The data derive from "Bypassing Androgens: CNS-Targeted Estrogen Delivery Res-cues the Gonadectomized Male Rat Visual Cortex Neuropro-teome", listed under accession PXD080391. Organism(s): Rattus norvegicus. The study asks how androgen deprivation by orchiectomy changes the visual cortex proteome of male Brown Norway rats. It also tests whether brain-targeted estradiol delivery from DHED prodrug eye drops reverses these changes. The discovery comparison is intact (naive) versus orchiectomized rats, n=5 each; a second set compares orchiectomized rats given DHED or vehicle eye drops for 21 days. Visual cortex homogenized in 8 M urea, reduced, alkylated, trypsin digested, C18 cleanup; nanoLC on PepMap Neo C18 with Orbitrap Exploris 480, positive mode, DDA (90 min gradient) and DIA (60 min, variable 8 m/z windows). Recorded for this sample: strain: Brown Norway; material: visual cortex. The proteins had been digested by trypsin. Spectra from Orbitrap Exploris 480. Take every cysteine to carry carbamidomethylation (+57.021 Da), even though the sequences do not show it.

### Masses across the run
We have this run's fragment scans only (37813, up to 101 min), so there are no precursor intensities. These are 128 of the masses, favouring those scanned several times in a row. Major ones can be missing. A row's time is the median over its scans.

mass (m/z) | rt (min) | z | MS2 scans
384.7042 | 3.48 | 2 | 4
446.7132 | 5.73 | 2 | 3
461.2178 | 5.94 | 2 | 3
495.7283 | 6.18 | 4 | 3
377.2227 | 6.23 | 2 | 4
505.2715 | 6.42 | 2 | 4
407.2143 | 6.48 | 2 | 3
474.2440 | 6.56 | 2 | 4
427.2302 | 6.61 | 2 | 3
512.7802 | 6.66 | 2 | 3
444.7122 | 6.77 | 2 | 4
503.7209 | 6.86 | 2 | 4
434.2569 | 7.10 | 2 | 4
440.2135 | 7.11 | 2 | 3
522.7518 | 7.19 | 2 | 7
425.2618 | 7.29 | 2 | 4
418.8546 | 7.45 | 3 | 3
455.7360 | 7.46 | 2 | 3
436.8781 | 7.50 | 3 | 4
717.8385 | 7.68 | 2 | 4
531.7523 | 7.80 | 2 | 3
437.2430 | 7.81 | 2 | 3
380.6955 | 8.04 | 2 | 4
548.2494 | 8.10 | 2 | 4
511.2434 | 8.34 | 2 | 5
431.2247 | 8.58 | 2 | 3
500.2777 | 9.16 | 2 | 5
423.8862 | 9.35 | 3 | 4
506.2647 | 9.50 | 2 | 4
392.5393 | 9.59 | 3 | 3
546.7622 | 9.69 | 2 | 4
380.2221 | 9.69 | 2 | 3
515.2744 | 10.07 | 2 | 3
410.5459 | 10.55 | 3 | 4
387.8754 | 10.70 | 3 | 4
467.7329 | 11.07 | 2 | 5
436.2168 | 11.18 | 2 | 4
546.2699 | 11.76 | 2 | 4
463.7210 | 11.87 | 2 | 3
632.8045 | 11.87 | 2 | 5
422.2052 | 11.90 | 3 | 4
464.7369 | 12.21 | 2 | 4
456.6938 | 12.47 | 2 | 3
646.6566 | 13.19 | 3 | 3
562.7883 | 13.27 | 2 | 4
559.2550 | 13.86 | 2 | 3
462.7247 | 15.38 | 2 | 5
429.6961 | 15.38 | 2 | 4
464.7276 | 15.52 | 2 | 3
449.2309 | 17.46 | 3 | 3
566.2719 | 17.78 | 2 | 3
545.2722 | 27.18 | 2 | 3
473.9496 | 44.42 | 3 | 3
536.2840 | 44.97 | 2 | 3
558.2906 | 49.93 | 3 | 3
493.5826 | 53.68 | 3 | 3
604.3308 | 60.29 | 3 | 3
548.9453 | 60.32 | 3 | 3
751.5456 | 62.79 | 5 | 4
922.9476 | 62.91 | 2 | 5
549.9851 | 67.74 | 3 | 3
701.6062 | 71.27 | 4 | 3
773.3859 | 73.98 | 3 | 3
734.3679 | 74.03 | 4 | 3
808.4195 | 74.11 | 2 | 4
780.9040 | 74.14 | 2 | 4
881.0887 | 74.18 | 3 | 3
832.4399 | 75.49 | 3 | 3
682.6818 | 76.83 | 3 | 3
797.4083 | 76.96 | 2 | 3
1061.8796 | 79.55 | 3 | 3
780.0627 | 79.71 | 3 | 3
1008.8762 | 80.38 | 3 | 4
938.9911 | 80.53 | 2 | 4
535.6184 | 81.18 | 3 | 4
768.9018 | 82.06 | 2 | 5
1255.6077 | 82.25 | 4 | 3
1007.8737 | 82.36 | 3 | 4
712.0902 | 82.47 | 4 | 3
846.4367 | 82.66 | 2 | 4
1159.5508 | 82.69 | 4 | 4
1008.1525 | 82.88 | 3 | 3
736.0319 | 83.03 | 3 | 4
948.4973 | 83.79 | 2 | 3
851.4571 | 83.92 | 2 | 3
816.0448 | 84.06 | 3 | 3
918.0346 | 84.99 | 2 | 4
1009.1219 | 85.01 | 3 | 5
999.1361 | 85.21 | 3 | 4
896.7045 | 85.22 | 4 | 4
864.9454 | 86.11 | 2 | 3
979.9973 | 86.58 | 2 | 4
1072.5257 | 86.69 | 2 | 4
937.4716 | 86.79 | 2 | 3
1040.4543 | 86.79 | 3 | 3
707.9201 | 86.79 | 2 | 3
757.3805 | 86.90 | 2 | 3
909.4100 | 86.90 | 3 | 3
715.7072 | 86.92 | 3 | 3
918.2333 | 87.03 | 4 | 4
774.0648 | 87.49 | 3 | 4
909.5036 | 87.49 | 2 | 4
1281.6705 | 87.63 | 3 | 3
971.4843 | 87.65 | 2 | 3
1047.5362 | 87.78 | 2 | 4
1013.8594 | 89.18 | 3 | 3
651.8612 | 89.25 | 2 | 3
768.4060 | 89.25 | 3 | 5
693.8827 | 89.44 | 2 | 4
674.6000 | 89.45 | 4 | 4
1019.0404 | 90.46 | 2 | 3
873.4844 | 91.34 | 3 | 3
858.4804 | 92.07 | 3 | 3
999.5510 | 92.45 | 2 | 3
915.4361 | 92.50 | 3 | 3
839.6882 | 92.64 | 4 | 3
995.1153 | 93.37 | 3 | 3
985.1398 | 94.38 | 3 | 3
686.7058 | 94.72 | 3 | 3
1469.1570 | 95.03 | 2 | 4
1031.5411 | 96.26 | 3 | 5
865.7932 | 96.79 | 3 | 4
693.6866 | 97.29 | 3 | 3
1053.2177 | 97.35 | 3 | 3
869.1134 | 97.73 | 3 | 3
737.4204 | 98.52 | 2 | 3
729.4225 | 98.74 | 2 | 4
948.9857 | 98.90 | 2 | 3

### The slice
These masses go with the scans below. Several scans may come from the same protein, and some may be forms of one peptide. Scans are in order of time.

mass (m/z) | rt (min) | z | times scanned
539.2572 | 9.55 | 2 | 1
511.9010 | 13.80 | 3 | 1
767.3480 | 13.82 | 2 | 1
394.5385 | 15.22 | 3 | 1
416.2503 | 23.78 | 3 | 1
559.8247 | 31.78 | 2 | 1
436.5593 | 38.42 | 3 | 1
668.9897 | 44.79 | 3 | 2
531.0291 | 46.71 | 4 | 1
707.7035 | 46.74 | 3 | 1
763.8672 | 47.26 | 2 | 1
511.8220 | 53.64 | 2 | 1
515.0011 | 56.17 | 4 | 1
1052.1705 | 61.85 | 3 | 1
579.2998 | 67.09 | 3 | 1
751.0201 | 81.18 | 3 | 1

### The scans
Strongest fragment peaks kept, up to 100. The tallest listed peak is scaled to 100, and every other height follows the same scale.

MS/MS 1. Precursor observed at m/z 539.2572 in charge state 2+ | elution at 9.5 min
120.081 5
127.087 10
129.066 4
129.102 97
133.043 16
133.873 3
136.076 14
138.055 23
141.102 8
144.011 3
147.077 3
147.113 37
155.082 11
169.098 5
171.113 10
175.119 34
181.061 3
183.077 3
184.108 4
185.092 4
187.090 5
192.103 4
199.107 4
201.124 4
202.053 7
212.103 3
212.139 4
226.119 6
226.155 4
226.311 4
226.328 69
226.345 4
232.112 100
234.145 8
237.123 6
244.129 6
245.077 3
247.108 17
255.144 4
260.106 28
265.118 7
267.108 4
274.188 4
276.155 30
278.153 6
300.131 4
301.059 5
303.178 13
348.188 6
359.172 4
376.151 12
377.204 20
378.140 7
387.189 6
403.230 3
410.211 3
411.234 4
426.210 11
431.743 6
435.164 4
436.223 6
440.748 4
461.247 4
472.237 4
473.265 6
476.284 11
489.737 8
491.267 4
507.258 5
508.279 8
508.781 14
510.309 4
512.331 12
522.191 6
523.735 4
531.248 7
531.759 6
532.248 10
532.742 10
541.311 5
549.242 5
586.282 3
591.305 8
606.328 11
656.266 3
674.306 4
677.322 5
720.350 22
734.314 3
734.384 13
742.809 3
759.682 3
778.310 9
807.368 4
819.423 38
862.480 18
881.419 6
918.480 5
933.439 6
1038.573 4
Best hit: KSPSEGTDEK
Reliability: 90%
Protein: Pleckstrin and Sec7 domain containing 3 (Psd3, D4A404)
Ion assignments: {"y1": 147.11, "y2": 276.16, "y5": 549.24, "b6": 586.28, "y1-H2O": 129.10, "y5-H2O": 531.25, "b2-NH3": 199.11}

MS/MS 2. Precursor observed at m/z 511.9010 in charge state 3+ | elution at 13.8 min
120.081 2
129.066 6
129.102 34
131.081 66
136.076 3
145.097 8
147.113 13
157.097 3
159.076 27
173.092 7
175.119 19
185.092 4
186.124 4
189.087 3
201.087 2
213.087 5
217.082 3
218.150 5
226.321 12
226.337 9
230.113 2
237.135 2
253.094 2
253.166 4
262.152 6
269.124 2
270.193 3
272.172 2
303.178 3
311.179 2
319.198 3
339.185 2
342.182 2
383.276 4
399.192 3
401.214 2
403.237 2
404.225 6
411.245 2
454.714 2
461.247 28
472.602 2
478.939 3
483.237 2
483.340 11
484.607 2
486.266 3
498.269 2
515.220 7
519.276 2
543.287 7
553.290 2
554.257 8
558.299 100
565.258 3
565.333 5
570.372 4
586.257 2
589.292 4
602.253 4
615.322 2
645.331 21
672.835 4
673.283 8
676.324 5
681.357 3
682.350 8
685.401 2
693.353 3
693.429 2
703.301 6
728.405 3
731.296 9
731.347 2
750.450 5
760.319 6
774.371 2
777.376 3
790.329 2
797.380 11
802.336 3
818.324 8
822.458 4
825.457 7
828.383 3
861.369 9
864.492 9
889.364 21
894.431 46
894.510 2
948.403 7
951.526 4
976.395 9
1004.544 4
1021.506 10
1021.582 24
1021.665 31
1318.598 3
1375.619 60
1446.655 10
Best hit: SAGGREDSESPGTQR
Reliability: 99%
Protein: Jupiter microtubule associated homolog 1 (Jpt1, Q6AXU6)
Ion assignments: {"y1": 175.12, "y2": 303.18, "y3": 404.23, "y4": 461.25, "y5": 558.30, "y6": 645.33, "y7": 774.37, "y12": 1318.60, "y13": 1375.62, "y14": 1446.66, "b2": 159.08, "b7": 673.28, "b8": 760.32, "b9": 889.36, "b10": 976.40, "a2": 131.08, "a9": 861.37, "a10": 948.40, "AG internal": 129.07, "SP-CO internal": 157.10, "SP internal": 185.09, "SE-CO internal": 189.09, "SE internal": 217.08, "TQ internal": 230.11}

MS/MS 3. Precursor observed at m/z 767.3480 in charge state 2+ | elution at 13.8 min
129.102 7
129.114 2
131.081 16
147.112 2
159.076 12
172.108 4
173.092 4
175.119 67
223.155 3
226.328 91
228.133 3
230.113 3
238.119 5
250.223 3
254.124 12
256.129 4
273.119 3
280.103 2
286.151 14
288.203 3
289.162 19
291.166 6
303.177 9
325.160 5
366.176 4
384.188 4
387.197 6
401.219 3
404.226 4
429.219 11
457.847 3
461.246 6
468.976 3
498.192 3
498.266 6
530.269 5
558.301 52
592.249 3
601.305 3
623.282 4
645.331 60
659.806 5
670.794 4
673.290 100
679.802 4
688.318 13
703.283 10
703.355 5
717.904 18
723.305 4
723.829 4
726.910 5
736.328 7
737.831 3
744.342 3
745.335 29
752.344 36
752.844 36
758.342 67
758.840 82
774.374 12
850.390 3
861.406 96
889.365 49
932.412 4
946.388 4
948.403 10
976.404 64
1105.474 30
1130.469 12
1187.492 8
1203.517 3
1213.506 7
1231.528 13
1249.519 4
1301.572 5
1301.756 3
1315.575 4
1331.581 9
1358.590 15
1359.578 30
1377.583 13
The same neutral mass as scan 2, in a different charge state and at about the same time. Recurring here: that scan's b10, y1, y2, y3, y4, y5, y6 and y7.
Best hit: SAGGREDSESPGTQR
Reliability: 99%
Protein: Jupiter microtubule associated homolog 1 (Jpt1, Q6AXU6)
Ion assignments: {"y1": 175.12, "y2": 303.18, "y3": 404.23, "y4": 461.25, "y5": 558.30, "y6": 645.33, "y7": 774.37, "y8": 861.41, "y10": 1105.47, "y12(2+)": 659.81, "y13(2+)": 688.32, "y14(2+)": 723.83, "b2": 159.08, "b4": 273.12, "b5": 429.22, "b7": 673.29, "b9": 889.37, "b10": 976.40, "b12": 1130.47, "b13": 1231.53, "b14": 1359.58, "y2-NH3": 286.15, "y3-NH3": 387.20, "y12-NH3": 1301.57, "y13-NH3": 1358.59, "y13-NH3(2+)": 679.80, "b13-H2O": 1213.51, "a2": 131.08, "a10": 948.40, "a13": 1203.52, "a14": 1331.58, "prec-H2O(2+)": 758.34, "prec-NH3(2+)": 758.84, "TQ internal": 230.11, "PGT-H2O internal": 238.12, "PGT internal": 256.13, "PGTQ internal": 384.19, "immonium R": 129.11}

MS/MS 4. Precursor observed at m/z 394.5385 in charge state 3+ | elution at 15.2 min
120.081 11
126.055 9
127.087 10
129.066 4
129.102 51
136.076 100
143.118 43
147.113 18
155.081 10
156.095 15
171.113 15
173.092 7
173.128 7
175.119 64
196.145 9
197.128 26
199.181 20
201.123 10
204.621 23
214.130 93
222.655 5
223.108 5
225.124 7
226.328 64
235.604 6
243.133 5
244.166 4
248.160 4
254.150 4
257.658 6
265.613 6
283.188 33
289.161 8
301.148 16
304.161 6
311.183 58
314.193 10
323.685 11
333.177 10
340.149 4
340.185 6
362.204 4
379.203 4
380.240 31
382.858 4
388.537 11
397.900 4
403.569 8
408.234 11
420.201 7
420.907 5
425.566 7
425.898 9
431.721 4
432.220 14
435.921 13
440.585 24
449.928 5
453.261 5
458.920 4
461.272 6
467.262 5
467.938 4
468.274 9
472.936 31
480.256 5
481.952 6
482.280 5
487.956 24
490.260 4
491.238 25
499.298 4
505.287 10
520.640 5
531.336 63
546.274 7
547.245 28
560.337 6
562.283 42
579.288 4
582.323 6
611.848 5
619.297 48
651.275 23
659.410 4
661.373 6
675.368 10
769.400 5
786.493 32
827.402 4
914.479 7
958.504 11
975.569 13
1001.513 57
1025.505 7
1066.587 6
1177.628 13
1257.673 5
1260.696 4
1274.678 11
Best hit: YSREDSIRR
Reliability: 98%
Protein: Pleckstrin and Sec7 domain containing 3 (Psd3, D4A404)
Ion assignments: {"y1": 175.12, "y3(2+)": 222.66, "y4": 531.34, "y5(2+)": 323.69, "y8(3+)": 340.19, "b5": 651.28, "y2-NH3": 314.19, "y4-NH3(2+)": 257.66, "y7-NH3": 914.48, "y8-NH3": 1001.51, "a2": 223.11, "prec-H2O(3+)": 388.54, "immonium Y": 136.08}

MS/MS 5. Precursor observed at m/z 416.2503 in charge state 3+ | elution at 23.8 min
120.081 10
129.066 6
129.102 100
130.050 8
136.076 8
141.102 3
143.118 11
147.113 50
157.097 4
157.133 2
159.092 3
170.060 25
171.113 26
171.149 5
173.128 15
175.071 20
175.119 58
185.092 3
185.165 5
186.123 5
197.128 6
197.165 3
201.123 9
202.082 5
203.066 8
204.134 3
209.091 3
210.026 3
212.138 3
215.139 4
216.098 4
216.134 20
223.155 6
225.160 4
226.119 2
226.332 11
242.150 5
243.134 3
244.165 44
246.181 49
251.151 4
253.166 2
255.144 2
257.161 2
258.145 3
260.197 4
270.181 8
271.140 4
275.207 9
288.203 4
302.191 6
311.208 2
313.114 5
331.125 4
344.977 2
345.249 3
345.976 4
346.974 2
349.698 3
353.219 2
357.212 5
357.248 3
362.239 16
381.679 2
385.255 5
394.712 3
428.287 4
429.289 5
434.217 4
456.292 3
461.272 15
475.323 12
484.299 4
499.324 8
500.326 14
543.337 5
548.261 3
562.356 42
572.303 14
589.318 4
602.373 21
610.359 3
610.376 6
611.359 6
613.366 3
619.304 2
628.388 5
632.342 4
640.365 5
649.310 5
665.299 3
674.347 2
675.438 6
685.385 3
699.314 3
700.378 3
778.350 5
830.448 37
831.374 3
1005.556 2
Best hit: KLDSQISLSKK
Reliability: 99%
Protein: LysM and putative peptidoglycan-binding domain-containing protein 1 (Lysmd1, Q5HZA4)
Ion assignments: {"y1": 147.11, "y2": 275.21, "y3": 362.24, "y4": 475.32, "y5": 562.36, "y6": 675.44, "y9": 1005.56, "b3": 357.21, "b5": 572.30, "b6": 685.39, "y1-H2O": 129.10, "b2-NH3": 225.16}
Another precursor seems to contribute: DSQAALPK/2 at m/z 415.22, with b2 203.07, y2 244.17, b3 331.13, y3 357.25, y4 428.29, y5 499.32

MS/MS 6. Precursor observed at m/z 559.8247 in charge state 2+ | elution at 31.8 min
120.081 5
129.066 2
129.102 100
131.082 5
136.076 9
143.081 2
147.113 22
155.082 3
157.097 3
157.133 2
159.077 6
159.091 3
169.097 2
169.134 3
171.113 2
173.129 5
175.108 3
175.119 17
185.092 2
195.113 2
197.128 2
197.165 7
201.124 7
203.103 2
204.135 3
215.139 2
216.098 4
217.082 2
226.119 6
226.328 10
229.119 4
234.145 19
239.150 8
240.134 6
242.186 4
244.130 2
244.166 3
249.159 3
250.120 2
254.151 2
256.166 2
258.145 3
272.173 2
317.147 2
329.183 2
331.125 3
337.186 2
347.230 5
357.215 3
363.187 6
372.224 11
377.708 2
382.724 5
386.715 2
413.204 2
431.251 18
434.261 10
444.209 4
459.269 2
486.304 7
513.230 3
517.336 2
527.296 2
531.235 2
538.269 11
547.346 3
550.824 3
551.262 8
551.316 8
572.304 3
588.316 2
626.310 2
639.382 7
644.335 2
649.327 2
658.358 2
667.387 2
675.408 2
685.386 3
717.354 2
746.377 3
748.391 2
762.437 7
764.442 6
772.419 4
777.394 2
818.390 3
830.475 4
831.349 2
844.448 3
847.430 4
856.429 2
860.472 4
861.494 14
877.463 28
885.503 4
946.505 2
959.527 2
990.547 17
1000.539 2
Relative to scan 5, this peptide measures about 128.09 Da lighter. Shared peaks include that scan's b3, b5, b6 and y1. Moved by the same mass: scan 5's y3 to 234.15 (y2 here), y4 to 347.23 (y3 here), y5 to 434.26 (y4 here), y6 to 547.35 (y5 here), y9 to 877.46 (y8 here).
Best hit: KLDSQISLSK
Reliability: 99%
Protein: LysM and putative peptidoglycan-binding domain-containing protein 1 (Lysmd1, Q5HZA4)
Ion assignments: {"y1": 147.11, "y2": 234.15, "y3": 347.23, "y4": 434.26, "y5": 547.35, "y6": 675.41, "y7": 762.44, "y8": 877.46, "y9": 990.55, "b2": 242.19, "b3": 357.22, "b5": 572.30, "b6": 685.39, "b7": 772.42, "b7(2+)": 386.72, "b8": 885.50, "y1-H2O": 129.10, "b7-H2O(2+)": 377.71, "prec-H2O(2+)": 550.82, "prec-NH3(2+)": 551.32, "SQI internal": 329.18, "DSQ internal": 331.13, "LDSQ internal": 444.21}

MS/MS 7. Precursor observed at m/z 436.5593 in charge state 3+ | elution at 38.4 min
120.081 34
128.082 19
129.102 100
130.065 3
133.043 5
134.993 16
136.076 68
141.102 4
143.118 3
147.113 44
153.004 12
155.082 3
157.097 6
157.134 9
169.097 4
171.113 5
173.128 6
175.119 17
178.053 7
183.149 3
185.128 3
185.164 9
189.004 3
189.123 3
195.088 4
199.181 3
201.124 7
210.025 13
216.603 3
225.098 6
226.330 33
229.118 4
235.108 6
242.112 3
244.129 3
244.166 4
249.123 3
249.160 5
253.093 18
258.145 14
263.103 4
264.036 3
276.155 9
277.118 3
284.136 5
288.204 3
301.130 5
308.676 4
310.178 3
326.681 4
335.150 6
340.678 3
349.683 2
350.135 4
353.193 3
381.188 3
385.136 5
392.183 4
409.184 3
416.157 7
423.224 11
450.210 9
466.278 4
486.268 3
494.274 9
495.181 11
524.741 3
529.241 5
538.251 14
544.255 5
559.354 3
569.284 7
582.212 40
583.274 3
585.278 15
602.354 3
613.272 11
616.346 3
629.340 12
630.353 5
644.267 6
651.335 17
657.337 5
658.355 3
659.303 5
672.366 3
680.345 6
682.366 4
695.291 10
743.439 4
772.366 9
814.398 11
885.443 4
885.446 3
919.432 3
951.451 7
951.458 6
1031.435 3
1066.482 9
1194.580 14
Best hit: LKDHYLDFEK
Reliability: 99%
Protein: Pleckstrin and Sec7 domain containing 3 (Psd3, D4A404)
Ion assignments: {"y1": 147.11, "y2": 276.16, "y3": 423.22, "y4": 538.25, "y5": 651.34, "y6": 814.40, "y7": 951.46, "y8": 1066.48, "y9": 1194.58, "b4": 494.27, "b5": 657.34, "b7": 885.45, "y1-H2O": 129.10, "y2-H2O": 258.15, "y8-H2O(2+)": 524.74, "a4": 466.28, "a5": 629.34, "KDH internal": 381.19, "YLD internal": 392.18, "DHY internal": 416.16, "DHYL internal": 529.24, "KDHY internal": 544.26, "immonium F": 120.08, "immonium Y": 136.08}

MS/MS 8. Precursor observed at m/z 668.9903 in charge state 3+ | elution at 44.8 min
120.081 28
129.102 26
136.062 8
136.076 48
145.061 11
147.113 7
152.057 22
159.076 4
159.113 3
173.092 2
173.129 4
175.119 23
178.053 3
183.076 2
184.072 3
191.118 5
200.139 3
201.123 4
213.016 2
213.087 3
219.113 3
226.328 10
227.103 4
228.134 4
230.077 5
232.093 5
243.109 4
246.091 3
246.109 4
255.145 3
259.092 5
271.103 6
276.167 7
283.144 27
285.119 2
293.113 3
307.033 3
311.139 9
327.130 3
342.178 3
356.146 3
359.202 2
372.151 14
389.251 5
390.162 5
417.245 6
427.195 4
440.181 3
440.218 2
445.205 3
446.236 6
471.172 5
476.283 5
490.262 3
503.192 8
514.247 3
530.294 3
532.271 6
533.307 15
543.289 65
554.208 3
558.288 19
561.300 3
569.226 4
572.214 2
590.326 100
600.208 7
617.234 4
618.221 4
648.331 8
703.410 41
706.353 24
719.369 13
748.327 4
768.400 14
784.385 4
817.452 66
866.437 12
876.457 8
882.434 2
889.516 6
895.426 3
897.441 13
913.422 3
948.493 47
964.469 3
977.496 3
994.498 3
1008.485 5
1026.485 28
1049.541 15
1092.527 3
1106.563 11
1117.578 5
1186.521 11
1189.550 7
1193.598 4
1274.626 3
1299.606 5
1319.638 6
Best hit: KGESGVPEEDTGLYPSSPR
Reliability: 99%
Protein: LysM and putative peptidoglycan-binding domain-containing protein 1 (Lysmd1, Q5HZA4)
Ion assignments: {"y1": 175.12, "y3": 359.20, "y4": 446.24, "y5": 543.29, "y6": 706.35, "y8": 876.46, "y9": 977.50, "y10": 1092.53, "b6": 558.29, "b8": 784.39, "b9": 913.42, "b12": 1186.52, "b13": 1299.61, "y2-NH3": 255.15, "y3-NH3": 342.18, "a6": 530.29, "PEE internal": 356.15, "PEED internal": 471.17, "immonium Y": 136.08}
Another precursor seems to contribute: FYEEVHDLER/2 at m/z 668.81, with b2 311.14, y3 417.25, b3 440.18, y4 532.27, b4 569.23, y6 768.40, y7 897.44, y8 1026.49, y9 1189.55

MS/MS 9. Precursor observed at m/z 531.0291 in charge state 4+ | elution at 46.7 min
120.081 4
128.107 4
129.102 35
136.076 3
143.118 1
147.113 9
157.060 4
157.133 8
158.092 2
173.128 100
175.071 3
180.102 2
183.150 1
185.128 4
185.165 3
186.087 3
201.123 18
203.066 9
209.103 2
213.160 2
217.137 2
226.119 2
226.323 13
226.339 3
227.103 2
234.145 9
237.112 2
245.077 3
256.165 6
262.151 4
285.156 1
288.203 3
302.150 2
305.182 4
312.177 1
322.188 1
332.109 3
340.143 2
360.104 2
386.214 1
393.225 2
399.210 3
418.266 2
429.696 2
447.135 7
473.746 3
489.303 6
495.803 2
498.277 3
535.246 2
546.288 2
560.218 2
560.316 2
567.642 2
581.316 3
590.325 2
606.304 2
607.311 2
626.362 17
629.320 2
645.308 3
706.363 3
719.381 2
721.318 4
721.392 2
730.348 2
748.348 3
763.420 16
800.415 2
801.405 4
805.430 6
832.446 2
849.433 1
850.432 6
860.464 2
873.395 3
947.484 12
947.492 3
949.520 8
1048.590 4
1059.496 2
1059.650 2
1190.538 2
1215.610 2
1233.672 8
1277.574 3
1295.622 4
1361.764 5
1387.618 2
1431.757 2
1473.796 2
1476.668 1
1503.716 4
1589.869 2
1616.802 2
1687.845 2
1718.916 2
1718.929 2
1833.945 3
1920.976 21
Best hit: SLSDEDLKNAVSVHHALASK
Reliability: 99%
Protein: Pleckstrin and Sec7 domain containing 3 (Psd3, D4A404)
Ion assignments: {"y1": 147.11, "y2": 234.15, "y3": 305.18, "y4": 418.27, "y5": 489.30, "y6": 626.36, "y7": 763.42, "y9": 949.52, "y10": 1048.59, "y11(2+)": 560.32, "y12": 1233.67, "y13": 1361.76, "y15": 1589.87, "y16": 1718.92, "y17": 1833.95, "y18": 1920.98, "b2": 201.12, "y1-H2O": 129.10, "a2": 173.13, "AL-CO internal": 157.13, "NA-CO internal": 158.09, "SD-CO internal": 175.07, "AL internal": 185.13, "NA internal": 186.09, "SD internal": 203.07, "HA internal": 209.10, "DE internal": 245.08, "ALA internal": 256.17, "NAV internal": 285.16, "HAL internal": 322.19, "SDE internal": 332.11, "DED internal": 360.10, "HALA internal": 393.23, "SDED internal": 447.14}

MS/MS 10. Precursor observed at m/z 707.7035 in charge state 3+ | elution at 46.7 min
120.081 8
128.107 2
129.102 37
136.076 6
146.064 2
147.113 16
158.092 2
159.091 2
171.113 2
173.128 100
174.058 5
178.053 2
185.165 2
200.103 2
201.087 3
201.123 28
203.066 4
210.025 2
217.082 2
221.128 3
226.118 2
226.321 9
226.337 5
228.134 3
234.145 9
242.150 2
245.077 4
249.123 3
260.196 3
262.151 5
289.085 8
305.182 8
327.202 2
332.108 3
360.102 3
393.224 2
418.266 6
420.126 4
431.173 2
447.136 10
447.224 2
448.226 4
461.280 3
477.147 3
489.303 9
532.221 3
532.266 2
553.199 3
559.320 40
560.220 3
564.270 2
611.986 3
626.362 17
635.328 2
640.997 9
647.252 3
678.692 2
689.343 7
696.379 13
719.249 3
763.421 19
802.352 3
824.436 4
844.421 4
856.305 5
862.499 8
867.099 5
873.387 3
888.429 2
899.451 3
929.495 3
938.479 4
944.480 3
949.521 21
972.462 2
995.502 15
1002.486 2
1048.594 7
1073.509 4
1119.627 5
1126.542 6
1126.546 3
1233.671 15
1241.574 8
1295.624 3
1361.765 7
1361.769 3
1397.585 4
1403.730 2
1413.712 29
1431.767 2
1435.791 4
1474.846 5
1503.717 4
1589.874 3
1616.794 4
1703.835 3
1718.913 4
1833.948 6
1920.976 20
The same neutral mass as scan 9, at another charge and at about the same time. Recurring here: scan 9's y9, y10, y12, y13, y15, y16, y17 and y18.
Best hit: SLSDEDLKNAVSVHHALASK
Reliability: 99%
Protein: Pleckstrin and Sec7 domain containing 3 (Psd3, D4A404)
Ion assignments: {"y1": 147.11, "y2": 234.15, "y3": 305.18, "y4": 418.27, "y5": 489.30, "y6": 626.36, "y7": 763.42, "y9": 949.52, "y10": 1048.59, "y11": 1119.63, "y12": 1233.67, "y13": 1361.77, "y14": 1474.85, "y15": 1589.87, "y16": 1718.91, "y17": 1833.95, "y17(3+)": 611.99, "y18": 1920.98, "y18(3+)": 641.00, "y19(3+)": 678.69, "b2": 201.12, "b5": 532.22, "b6": 647.25, "b8": 888.43, "b10": 1073.51, "b16": 1703.84, "b18(2+)": 944.48, "y1-H2O": 129.10, "a2": 173.13, "AV internal": 171.11, "SD internal": 203.07, "DE-CO internal": 217.08, "DE internal": 245.08, "SDE internal": 332.11, "DED internal": 360.10, "HALA internal": 393.22, "SDED internal": 447.14}

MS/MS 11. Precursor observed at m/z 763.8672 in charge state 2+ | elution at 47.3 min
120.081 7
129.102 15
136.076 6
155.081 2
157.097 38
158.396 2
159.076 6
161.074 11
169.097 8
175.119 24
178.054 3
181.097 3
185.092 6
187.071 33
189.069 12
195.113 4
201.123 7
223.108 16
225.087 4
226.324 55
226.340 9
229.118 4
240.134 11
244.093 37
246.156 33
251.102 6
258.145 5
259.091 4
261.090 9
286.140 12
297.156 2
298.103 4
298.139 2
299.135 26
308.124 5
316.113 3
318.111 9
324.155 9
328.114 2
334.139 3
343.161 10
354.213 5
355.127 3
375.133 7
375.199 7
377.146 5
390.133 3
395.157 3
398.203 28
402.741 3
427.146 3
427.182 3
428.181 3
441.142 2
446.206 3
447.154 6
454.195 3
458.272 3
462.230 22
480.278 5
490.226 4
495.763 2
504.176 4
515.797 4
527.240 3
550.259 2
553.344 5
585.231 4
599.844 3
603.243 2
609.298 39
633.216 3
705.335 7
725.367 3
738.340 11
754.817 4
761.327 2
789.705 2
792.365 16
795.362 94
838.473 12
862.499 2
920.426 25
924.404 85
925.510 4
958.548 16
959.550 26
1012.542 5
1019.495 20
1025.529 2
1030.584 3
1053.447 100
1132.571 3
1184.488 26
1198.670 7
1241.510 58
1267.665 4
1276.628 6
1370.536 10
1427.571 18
Best hit: SYGSLVQSSCSPVR
Reliability: 90%
Protein: LysM and putative peptidoglycan-binding domain-containing protein 1 (Lysmd1, Q5HZA4)
Ion assignments: {"y1": 175.12, "y4": 458.27, "y6": 705.34, "y7": 792.37, "y8": 920.43, "y9": 1019.50, "y10": 1132.57, "y12": 1276.63, "b2": 251.10, "b3": 308.12, "b4": 395.16, "y3-NH3": 354.21, "b4-H2O": 377.15, "b5-H2O": 490.23, "a2": 223.11, "immonium Y": 136.08}

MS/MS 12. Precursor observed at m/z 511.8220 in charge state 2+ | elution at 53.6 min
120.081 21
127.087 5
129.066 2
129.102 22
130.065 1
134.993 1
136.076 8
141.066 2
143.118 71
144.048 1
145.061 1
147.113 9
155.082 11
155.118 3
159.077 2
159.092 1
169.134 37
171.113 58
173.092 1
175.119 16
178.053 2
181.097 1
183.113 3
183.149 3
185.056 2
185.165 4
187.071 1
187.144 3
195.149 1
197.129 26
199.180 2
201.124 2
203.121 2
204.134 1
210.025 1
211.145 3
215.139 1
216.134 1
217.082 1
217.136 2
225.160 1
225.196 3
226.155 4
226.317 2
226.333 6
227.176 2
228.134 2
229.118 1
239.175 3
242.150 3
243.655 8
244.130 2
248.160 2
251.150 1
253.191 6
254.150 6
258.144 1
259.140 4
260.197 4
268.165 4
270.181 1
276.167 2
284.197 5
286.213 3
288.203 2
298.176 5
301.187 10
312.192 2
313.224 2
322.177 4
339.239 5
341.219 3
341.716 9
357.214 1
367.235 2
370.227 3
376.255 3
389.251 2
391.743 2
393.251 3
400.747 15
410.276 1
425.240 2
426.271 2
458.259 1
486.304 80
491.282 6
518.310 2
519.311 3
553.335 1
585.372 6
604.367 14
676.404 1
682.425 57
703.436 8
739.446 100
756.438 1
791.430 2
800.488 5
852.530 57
Best hit: AVLGPVPLTR
Reliability: 99%
Protein: LysM and putative peptidoglycan-binding domain-containing protein 1 (Lysmd1, Q5HZA4)
Ion assignments: {"y1": 175.12, "y2": 276.17, "y3": 389.25, "y4": 486.30, "y5": 585.37, "y6": 682.43, "y6(2+)": 341.72, "y7": 739.45, "y7(2+)": 370.23, "y8": 852.53, "b2": 171.11, "b3": 284.20, "b4": 341.22, "y2-NH3": 259.14, "a2": 143.12, "a4": 313.22, "GP-CO internal": 127.09, "GP internal": 155.08, "PV-CO internal": 169.13, "PL-CO internal": 183.15, "LT-CO internal": 187.14, "PV internal": 197.13, "PL internal": 211.15, "LT internal": 215.14, "GPV internal": 254.15, "LGP internal": 268.17, "VLG internal": 270.18, "PLT internal": 312.19, "VLGP internal": 367.24}

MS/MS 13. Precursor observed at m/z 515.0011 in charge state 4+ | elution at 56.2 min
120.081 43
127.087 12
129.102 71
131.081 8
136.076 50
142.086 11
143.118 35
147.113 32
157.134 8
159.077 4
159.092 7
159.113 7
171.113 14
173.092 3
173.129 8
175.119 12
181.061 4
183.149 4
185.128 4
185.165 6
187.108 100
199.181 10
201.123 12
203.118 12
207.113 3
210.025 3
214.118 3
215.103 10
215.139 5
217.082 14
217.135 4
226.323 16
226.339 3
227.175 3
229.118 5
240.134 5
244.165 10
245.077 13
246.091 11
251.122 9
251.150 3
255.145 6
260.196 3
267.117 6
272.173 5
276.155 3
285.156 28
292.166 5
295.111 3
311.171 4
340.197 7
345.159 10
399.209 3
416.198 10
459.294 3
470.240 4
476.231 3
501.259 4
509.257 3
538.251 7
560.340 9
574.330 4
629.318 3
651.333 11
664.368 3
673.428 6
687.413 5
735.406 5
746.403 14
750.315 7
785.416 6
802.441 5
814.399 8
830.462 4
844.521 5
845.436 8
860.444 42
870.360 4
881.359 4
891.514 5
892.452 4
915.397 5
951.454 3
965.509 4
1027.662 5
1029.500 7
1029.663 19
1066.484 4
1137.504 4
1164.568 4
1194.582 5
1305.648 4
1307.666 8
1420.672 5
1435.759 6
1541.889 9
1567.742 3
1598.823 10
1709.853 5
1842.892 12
Compared with scan 7, the neutral mass is about 749.32 Da heavier. The peaks in common include that scan's y1, y2, y4, y5, y6, y7, y8 and y9.
Best hit: DVDEYKLKDHYLDFEK
Reliability: 99%
Protein: Pleckstrin and Sec7 domain containing 3 (Psd3, D4A404)
Ion assignments: {"y1": 147.11, "y2": 276.16, "y4": 538.25, "y5": 651.33, "y6": 814.40, "y7": 951.45, "y7(2+)": 476.23, "y8": 1066.48, "y9": 1194.58, "y10": 1307.67, "y11": 1435.76, "y12": 1598.82, "y14": 1842.89, "b2": 215.10, "y1-H2O": 129.10, "y13-H2O": 1709.85, "a2": 187.11, "immonium F": 120.08, "immonium Y": 136.08}

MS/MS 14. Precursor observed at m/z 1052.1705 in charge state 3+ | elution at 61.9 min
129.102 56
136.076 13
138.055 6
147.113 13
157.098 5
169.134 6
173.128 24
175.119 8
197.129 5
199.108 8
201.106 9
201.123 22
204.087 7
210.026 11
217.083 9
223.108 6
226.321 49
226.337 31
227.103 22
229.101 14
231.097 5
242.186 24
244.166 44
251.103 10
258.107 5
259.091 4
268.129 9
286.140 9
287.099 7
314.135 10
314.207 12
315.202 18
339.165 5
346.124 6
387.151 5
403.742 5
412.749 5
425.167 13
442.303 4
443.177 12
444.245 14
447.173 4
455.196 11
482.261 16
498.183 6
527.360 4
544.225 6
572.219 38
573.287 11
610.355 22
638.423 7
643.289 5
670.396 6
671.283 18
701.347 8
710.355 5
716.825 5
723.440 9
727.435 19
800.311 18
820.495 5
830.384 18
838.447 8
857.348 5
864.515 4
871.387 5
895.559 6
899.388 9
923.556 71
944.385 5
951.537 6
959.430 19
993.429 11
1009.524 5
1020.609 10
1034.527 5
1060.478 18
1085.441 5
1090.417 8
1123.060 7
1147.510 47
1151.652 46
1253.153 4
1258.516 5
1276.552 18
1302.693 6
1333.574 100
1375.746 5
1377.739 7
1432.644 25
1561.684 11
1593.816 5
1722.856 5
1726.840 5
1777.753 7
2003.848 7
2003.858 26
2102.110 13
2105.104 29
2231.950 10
Best hit: SILKPSTPVPMPESEEVGESTEEQEEAPK
Reliability: 99%
Protein: Tight junction protein 2 (Tjp2, A0ABK0LFN1)
Ion assignments: {"y1": 147.11, "y2": 244.17, "y3": 315.20, "y4": 444.25, "y5": 573.29, "y6": 701.35, "y7": 830.38, "y8": 959.43, "y9": 1060.48, "y10": 1147.51, "y11": 1276.55, "y12": 1333.57, "y13": 1432.64, "y13(2+)": 716.83, "y14": 1561.68, "y16": 1777.75, "y18": 2003.86, "y20": 2231.95, "b2": 201.12, "b3": 314.21, "b4": 442.30, "b7": 727.44, "b8(2+)": 412.75, "b9": 923.56, "b10": 1020.61, "b11": 1151.65, "b13": 1377.74, "b15": 1593.82, "b16": 1722.86, "y1-H2O": 129.10, "y18-H2O(2+)": 993.43, "b8-H2O(2+)": 403.74, "a2": 173.13, "a9": 895.56, "VG internal": 157.10, "PV-CO internal": 169.13, "PV internal": 197.13, "TP internal": 199.11, "PM-CO internal": 201.11, "ES internal": 217.08, "PE internal": 227.10, "PM internal": 229.10, "TE internal": 231.10, "LK internal": 242.19, "EQ internal": 258.11, "EE internal": 259.09, "PST-H2O internal": 268.13, "PST internal": 286.14, "PES internal": 314.14, "ESE internal": 346.12, "EEQ internal": 387.15, "PESE internal": 443.18, "ESTE internal": 447.17, "PMPE internal": 455.20, "PSTPV internal": 482.26, "PESEE internal": 572.22, "PESEEV internal": 671.28}

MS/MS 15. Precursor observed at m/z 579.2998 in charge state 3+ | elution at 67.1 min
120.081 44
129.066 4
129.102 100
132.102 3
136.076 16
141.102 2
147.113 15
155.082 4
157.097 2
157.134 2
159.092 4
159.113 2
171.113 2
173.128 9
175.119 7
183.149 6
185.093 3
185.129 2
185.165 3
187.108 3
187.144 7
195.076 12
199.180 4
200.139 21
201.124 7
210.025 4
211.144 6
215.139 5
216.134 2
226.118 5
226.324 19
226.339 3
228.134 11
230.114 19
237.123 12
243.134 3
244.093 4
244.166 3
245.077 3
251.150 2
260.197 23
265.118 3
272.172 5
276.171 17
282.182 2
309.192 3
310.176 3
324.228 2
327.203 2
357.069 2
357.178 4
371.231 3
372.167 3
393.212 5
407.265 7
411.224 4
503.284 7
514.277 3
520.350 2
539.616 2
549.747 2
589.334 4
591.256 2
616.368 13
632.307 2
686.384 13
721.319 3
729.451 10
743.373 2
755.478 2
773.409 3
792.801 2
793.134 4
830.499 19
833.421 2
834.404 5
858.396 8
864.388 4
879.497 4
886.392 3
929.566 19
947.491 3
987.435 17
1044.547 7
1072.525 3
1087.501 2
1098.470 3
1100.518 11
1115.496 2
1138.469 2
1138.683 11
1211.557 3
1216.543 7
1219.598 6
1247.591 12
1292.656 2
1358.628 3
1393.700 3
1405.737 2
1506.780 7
Best hit: TQTLRDQEDEIFKL
Reliability: 99%
Protein: LysM and putative peptidoglycan-binding domain-containing protein 1 (Lysmd1, Q5HZA4)
Ion assignments: {"y1": 132.10, "y2": 260.20, "y3": 407.27, "y4": 520.35, "y10": 1292.66, "y11": 1405.74, "y12": 1506.78, "b2": 230.11, "b9": 1087.50, "b10": 1216.54, "immonium F": 120.08}
Another precursor seems to contribute: QVVTLLNELK/2 at m/z 578.85, with y1 147.11, b2 228.13, b3 327.20, y4 503.28, y5 616.37, y6 729.45, y7 830.50, y8 929.57

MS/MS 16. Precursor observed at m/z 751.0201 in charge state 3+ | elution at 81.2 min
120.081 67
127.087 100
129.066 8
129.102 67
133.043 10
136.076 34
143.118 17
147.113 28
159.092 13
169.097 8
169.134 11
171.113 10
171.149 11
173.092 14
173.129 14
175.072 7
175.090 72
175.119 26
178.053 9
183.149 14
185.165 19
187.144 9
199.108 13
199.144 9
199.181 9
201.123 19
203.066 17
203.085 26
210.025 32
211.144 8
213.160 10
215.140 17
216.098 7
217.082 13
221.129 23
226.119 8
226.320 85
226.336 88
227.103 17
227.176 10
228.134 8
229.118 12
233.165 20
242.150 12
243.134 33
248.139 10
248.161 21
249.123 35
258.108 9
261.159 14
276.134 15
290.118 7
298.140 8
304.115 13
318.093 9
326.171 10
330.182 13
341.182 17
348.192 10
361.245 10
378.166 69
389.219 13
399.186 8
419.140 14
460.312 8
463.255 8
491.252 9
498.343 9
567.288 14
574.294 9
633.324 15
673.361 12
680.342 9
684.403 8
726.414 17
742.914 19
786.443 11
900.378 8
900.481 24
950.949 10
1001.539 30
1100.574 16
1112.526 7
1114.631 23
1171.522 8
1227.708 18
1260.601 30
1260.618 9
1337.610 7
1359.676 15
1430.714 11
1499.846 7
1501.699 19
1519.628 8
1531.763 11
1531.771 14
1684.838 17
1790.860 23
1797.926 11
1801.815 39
Best hit: AMSDDTVTAVCCTLHEVITK
Reliability: 90%
Protein: Catenin delta 2 (Ctnnd2, F1M787)
Ion assignments: {"y1": 147.11, "y2": 248.16, "y3": 361.25, "y4": 460.31, "y6": 726.41, "y9": 1100.57, "y10": 1260.60, "y11": 1359.68, "y11(2+)": 680.34, "y12": 1430.71, "y13": 1531.76, "b2": 203.09, "b3": 290.12, "y1-H2O": 129.10, "a2": 175.09, "immonium C(cam)": 133.04}

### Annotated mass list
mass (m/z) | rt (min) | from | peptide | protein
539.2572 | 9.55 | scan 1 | KSPSEGTDEK | Psd3
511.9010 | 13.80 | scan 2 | SAGGREDSESPGTQR | Jpt1
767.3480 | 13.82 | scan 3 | SAGGREDSESPGTQR | Jpt1
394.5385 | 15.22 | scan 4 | YSREDSIRR | Psd3
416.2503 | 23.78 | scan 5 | KLDSQISLSKK | Lysmd1
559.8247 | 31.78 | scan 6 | KLDSQISLSK | Lysmd1
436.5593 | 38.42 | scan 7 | LKDHYLDFEK | Psd3
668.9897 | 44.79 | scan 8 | KGESGVPEEDTGLYPSSPR | Lysmd1
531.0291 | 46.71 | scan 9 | SLSDEDLKNAVSVHHALASK | Psd3
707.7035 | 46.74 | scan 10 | SLSDEDLKNAVSVHHALASK | Psd3
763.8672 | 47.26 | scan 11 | SYGSLVQSSCSPVR | Lysmd1
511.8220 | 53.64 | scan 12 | AVLGPVPLTR | Lysmd1
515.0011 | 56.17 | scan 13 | DVDEYKLKDHYLDFEK | Psd3
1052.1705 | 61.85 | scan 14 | SILKPSTPVPMPESEEVGESTEEQEEAPK | Tjp2
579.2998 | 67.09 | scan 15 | TQTLRDQEDEIFKL | Lysmd1
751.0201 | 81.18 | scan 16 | AMSDDTVTAVCCTLHEVITK | Ctnnd2

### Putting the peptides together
- Scans 1, 4, 7, 9, 10 and 13: 5 peptides of Pleckstrin and Sec7 domain containing 3 (Psd3, D4A404). These scans cover residues 23-31, 75-84, 164-183 and 291-306 of its 376 residues.
- Scans 5, 6, 8, 11, 12 and 15: 6 peptides of LysM and putative peptidoglycan-binding domain-containing protein 1 (Lysmd1, Q5HZA4). These scans cover residues 23-36, 160-170, 178-196, 201-210 and 214-227 of its 227 residues.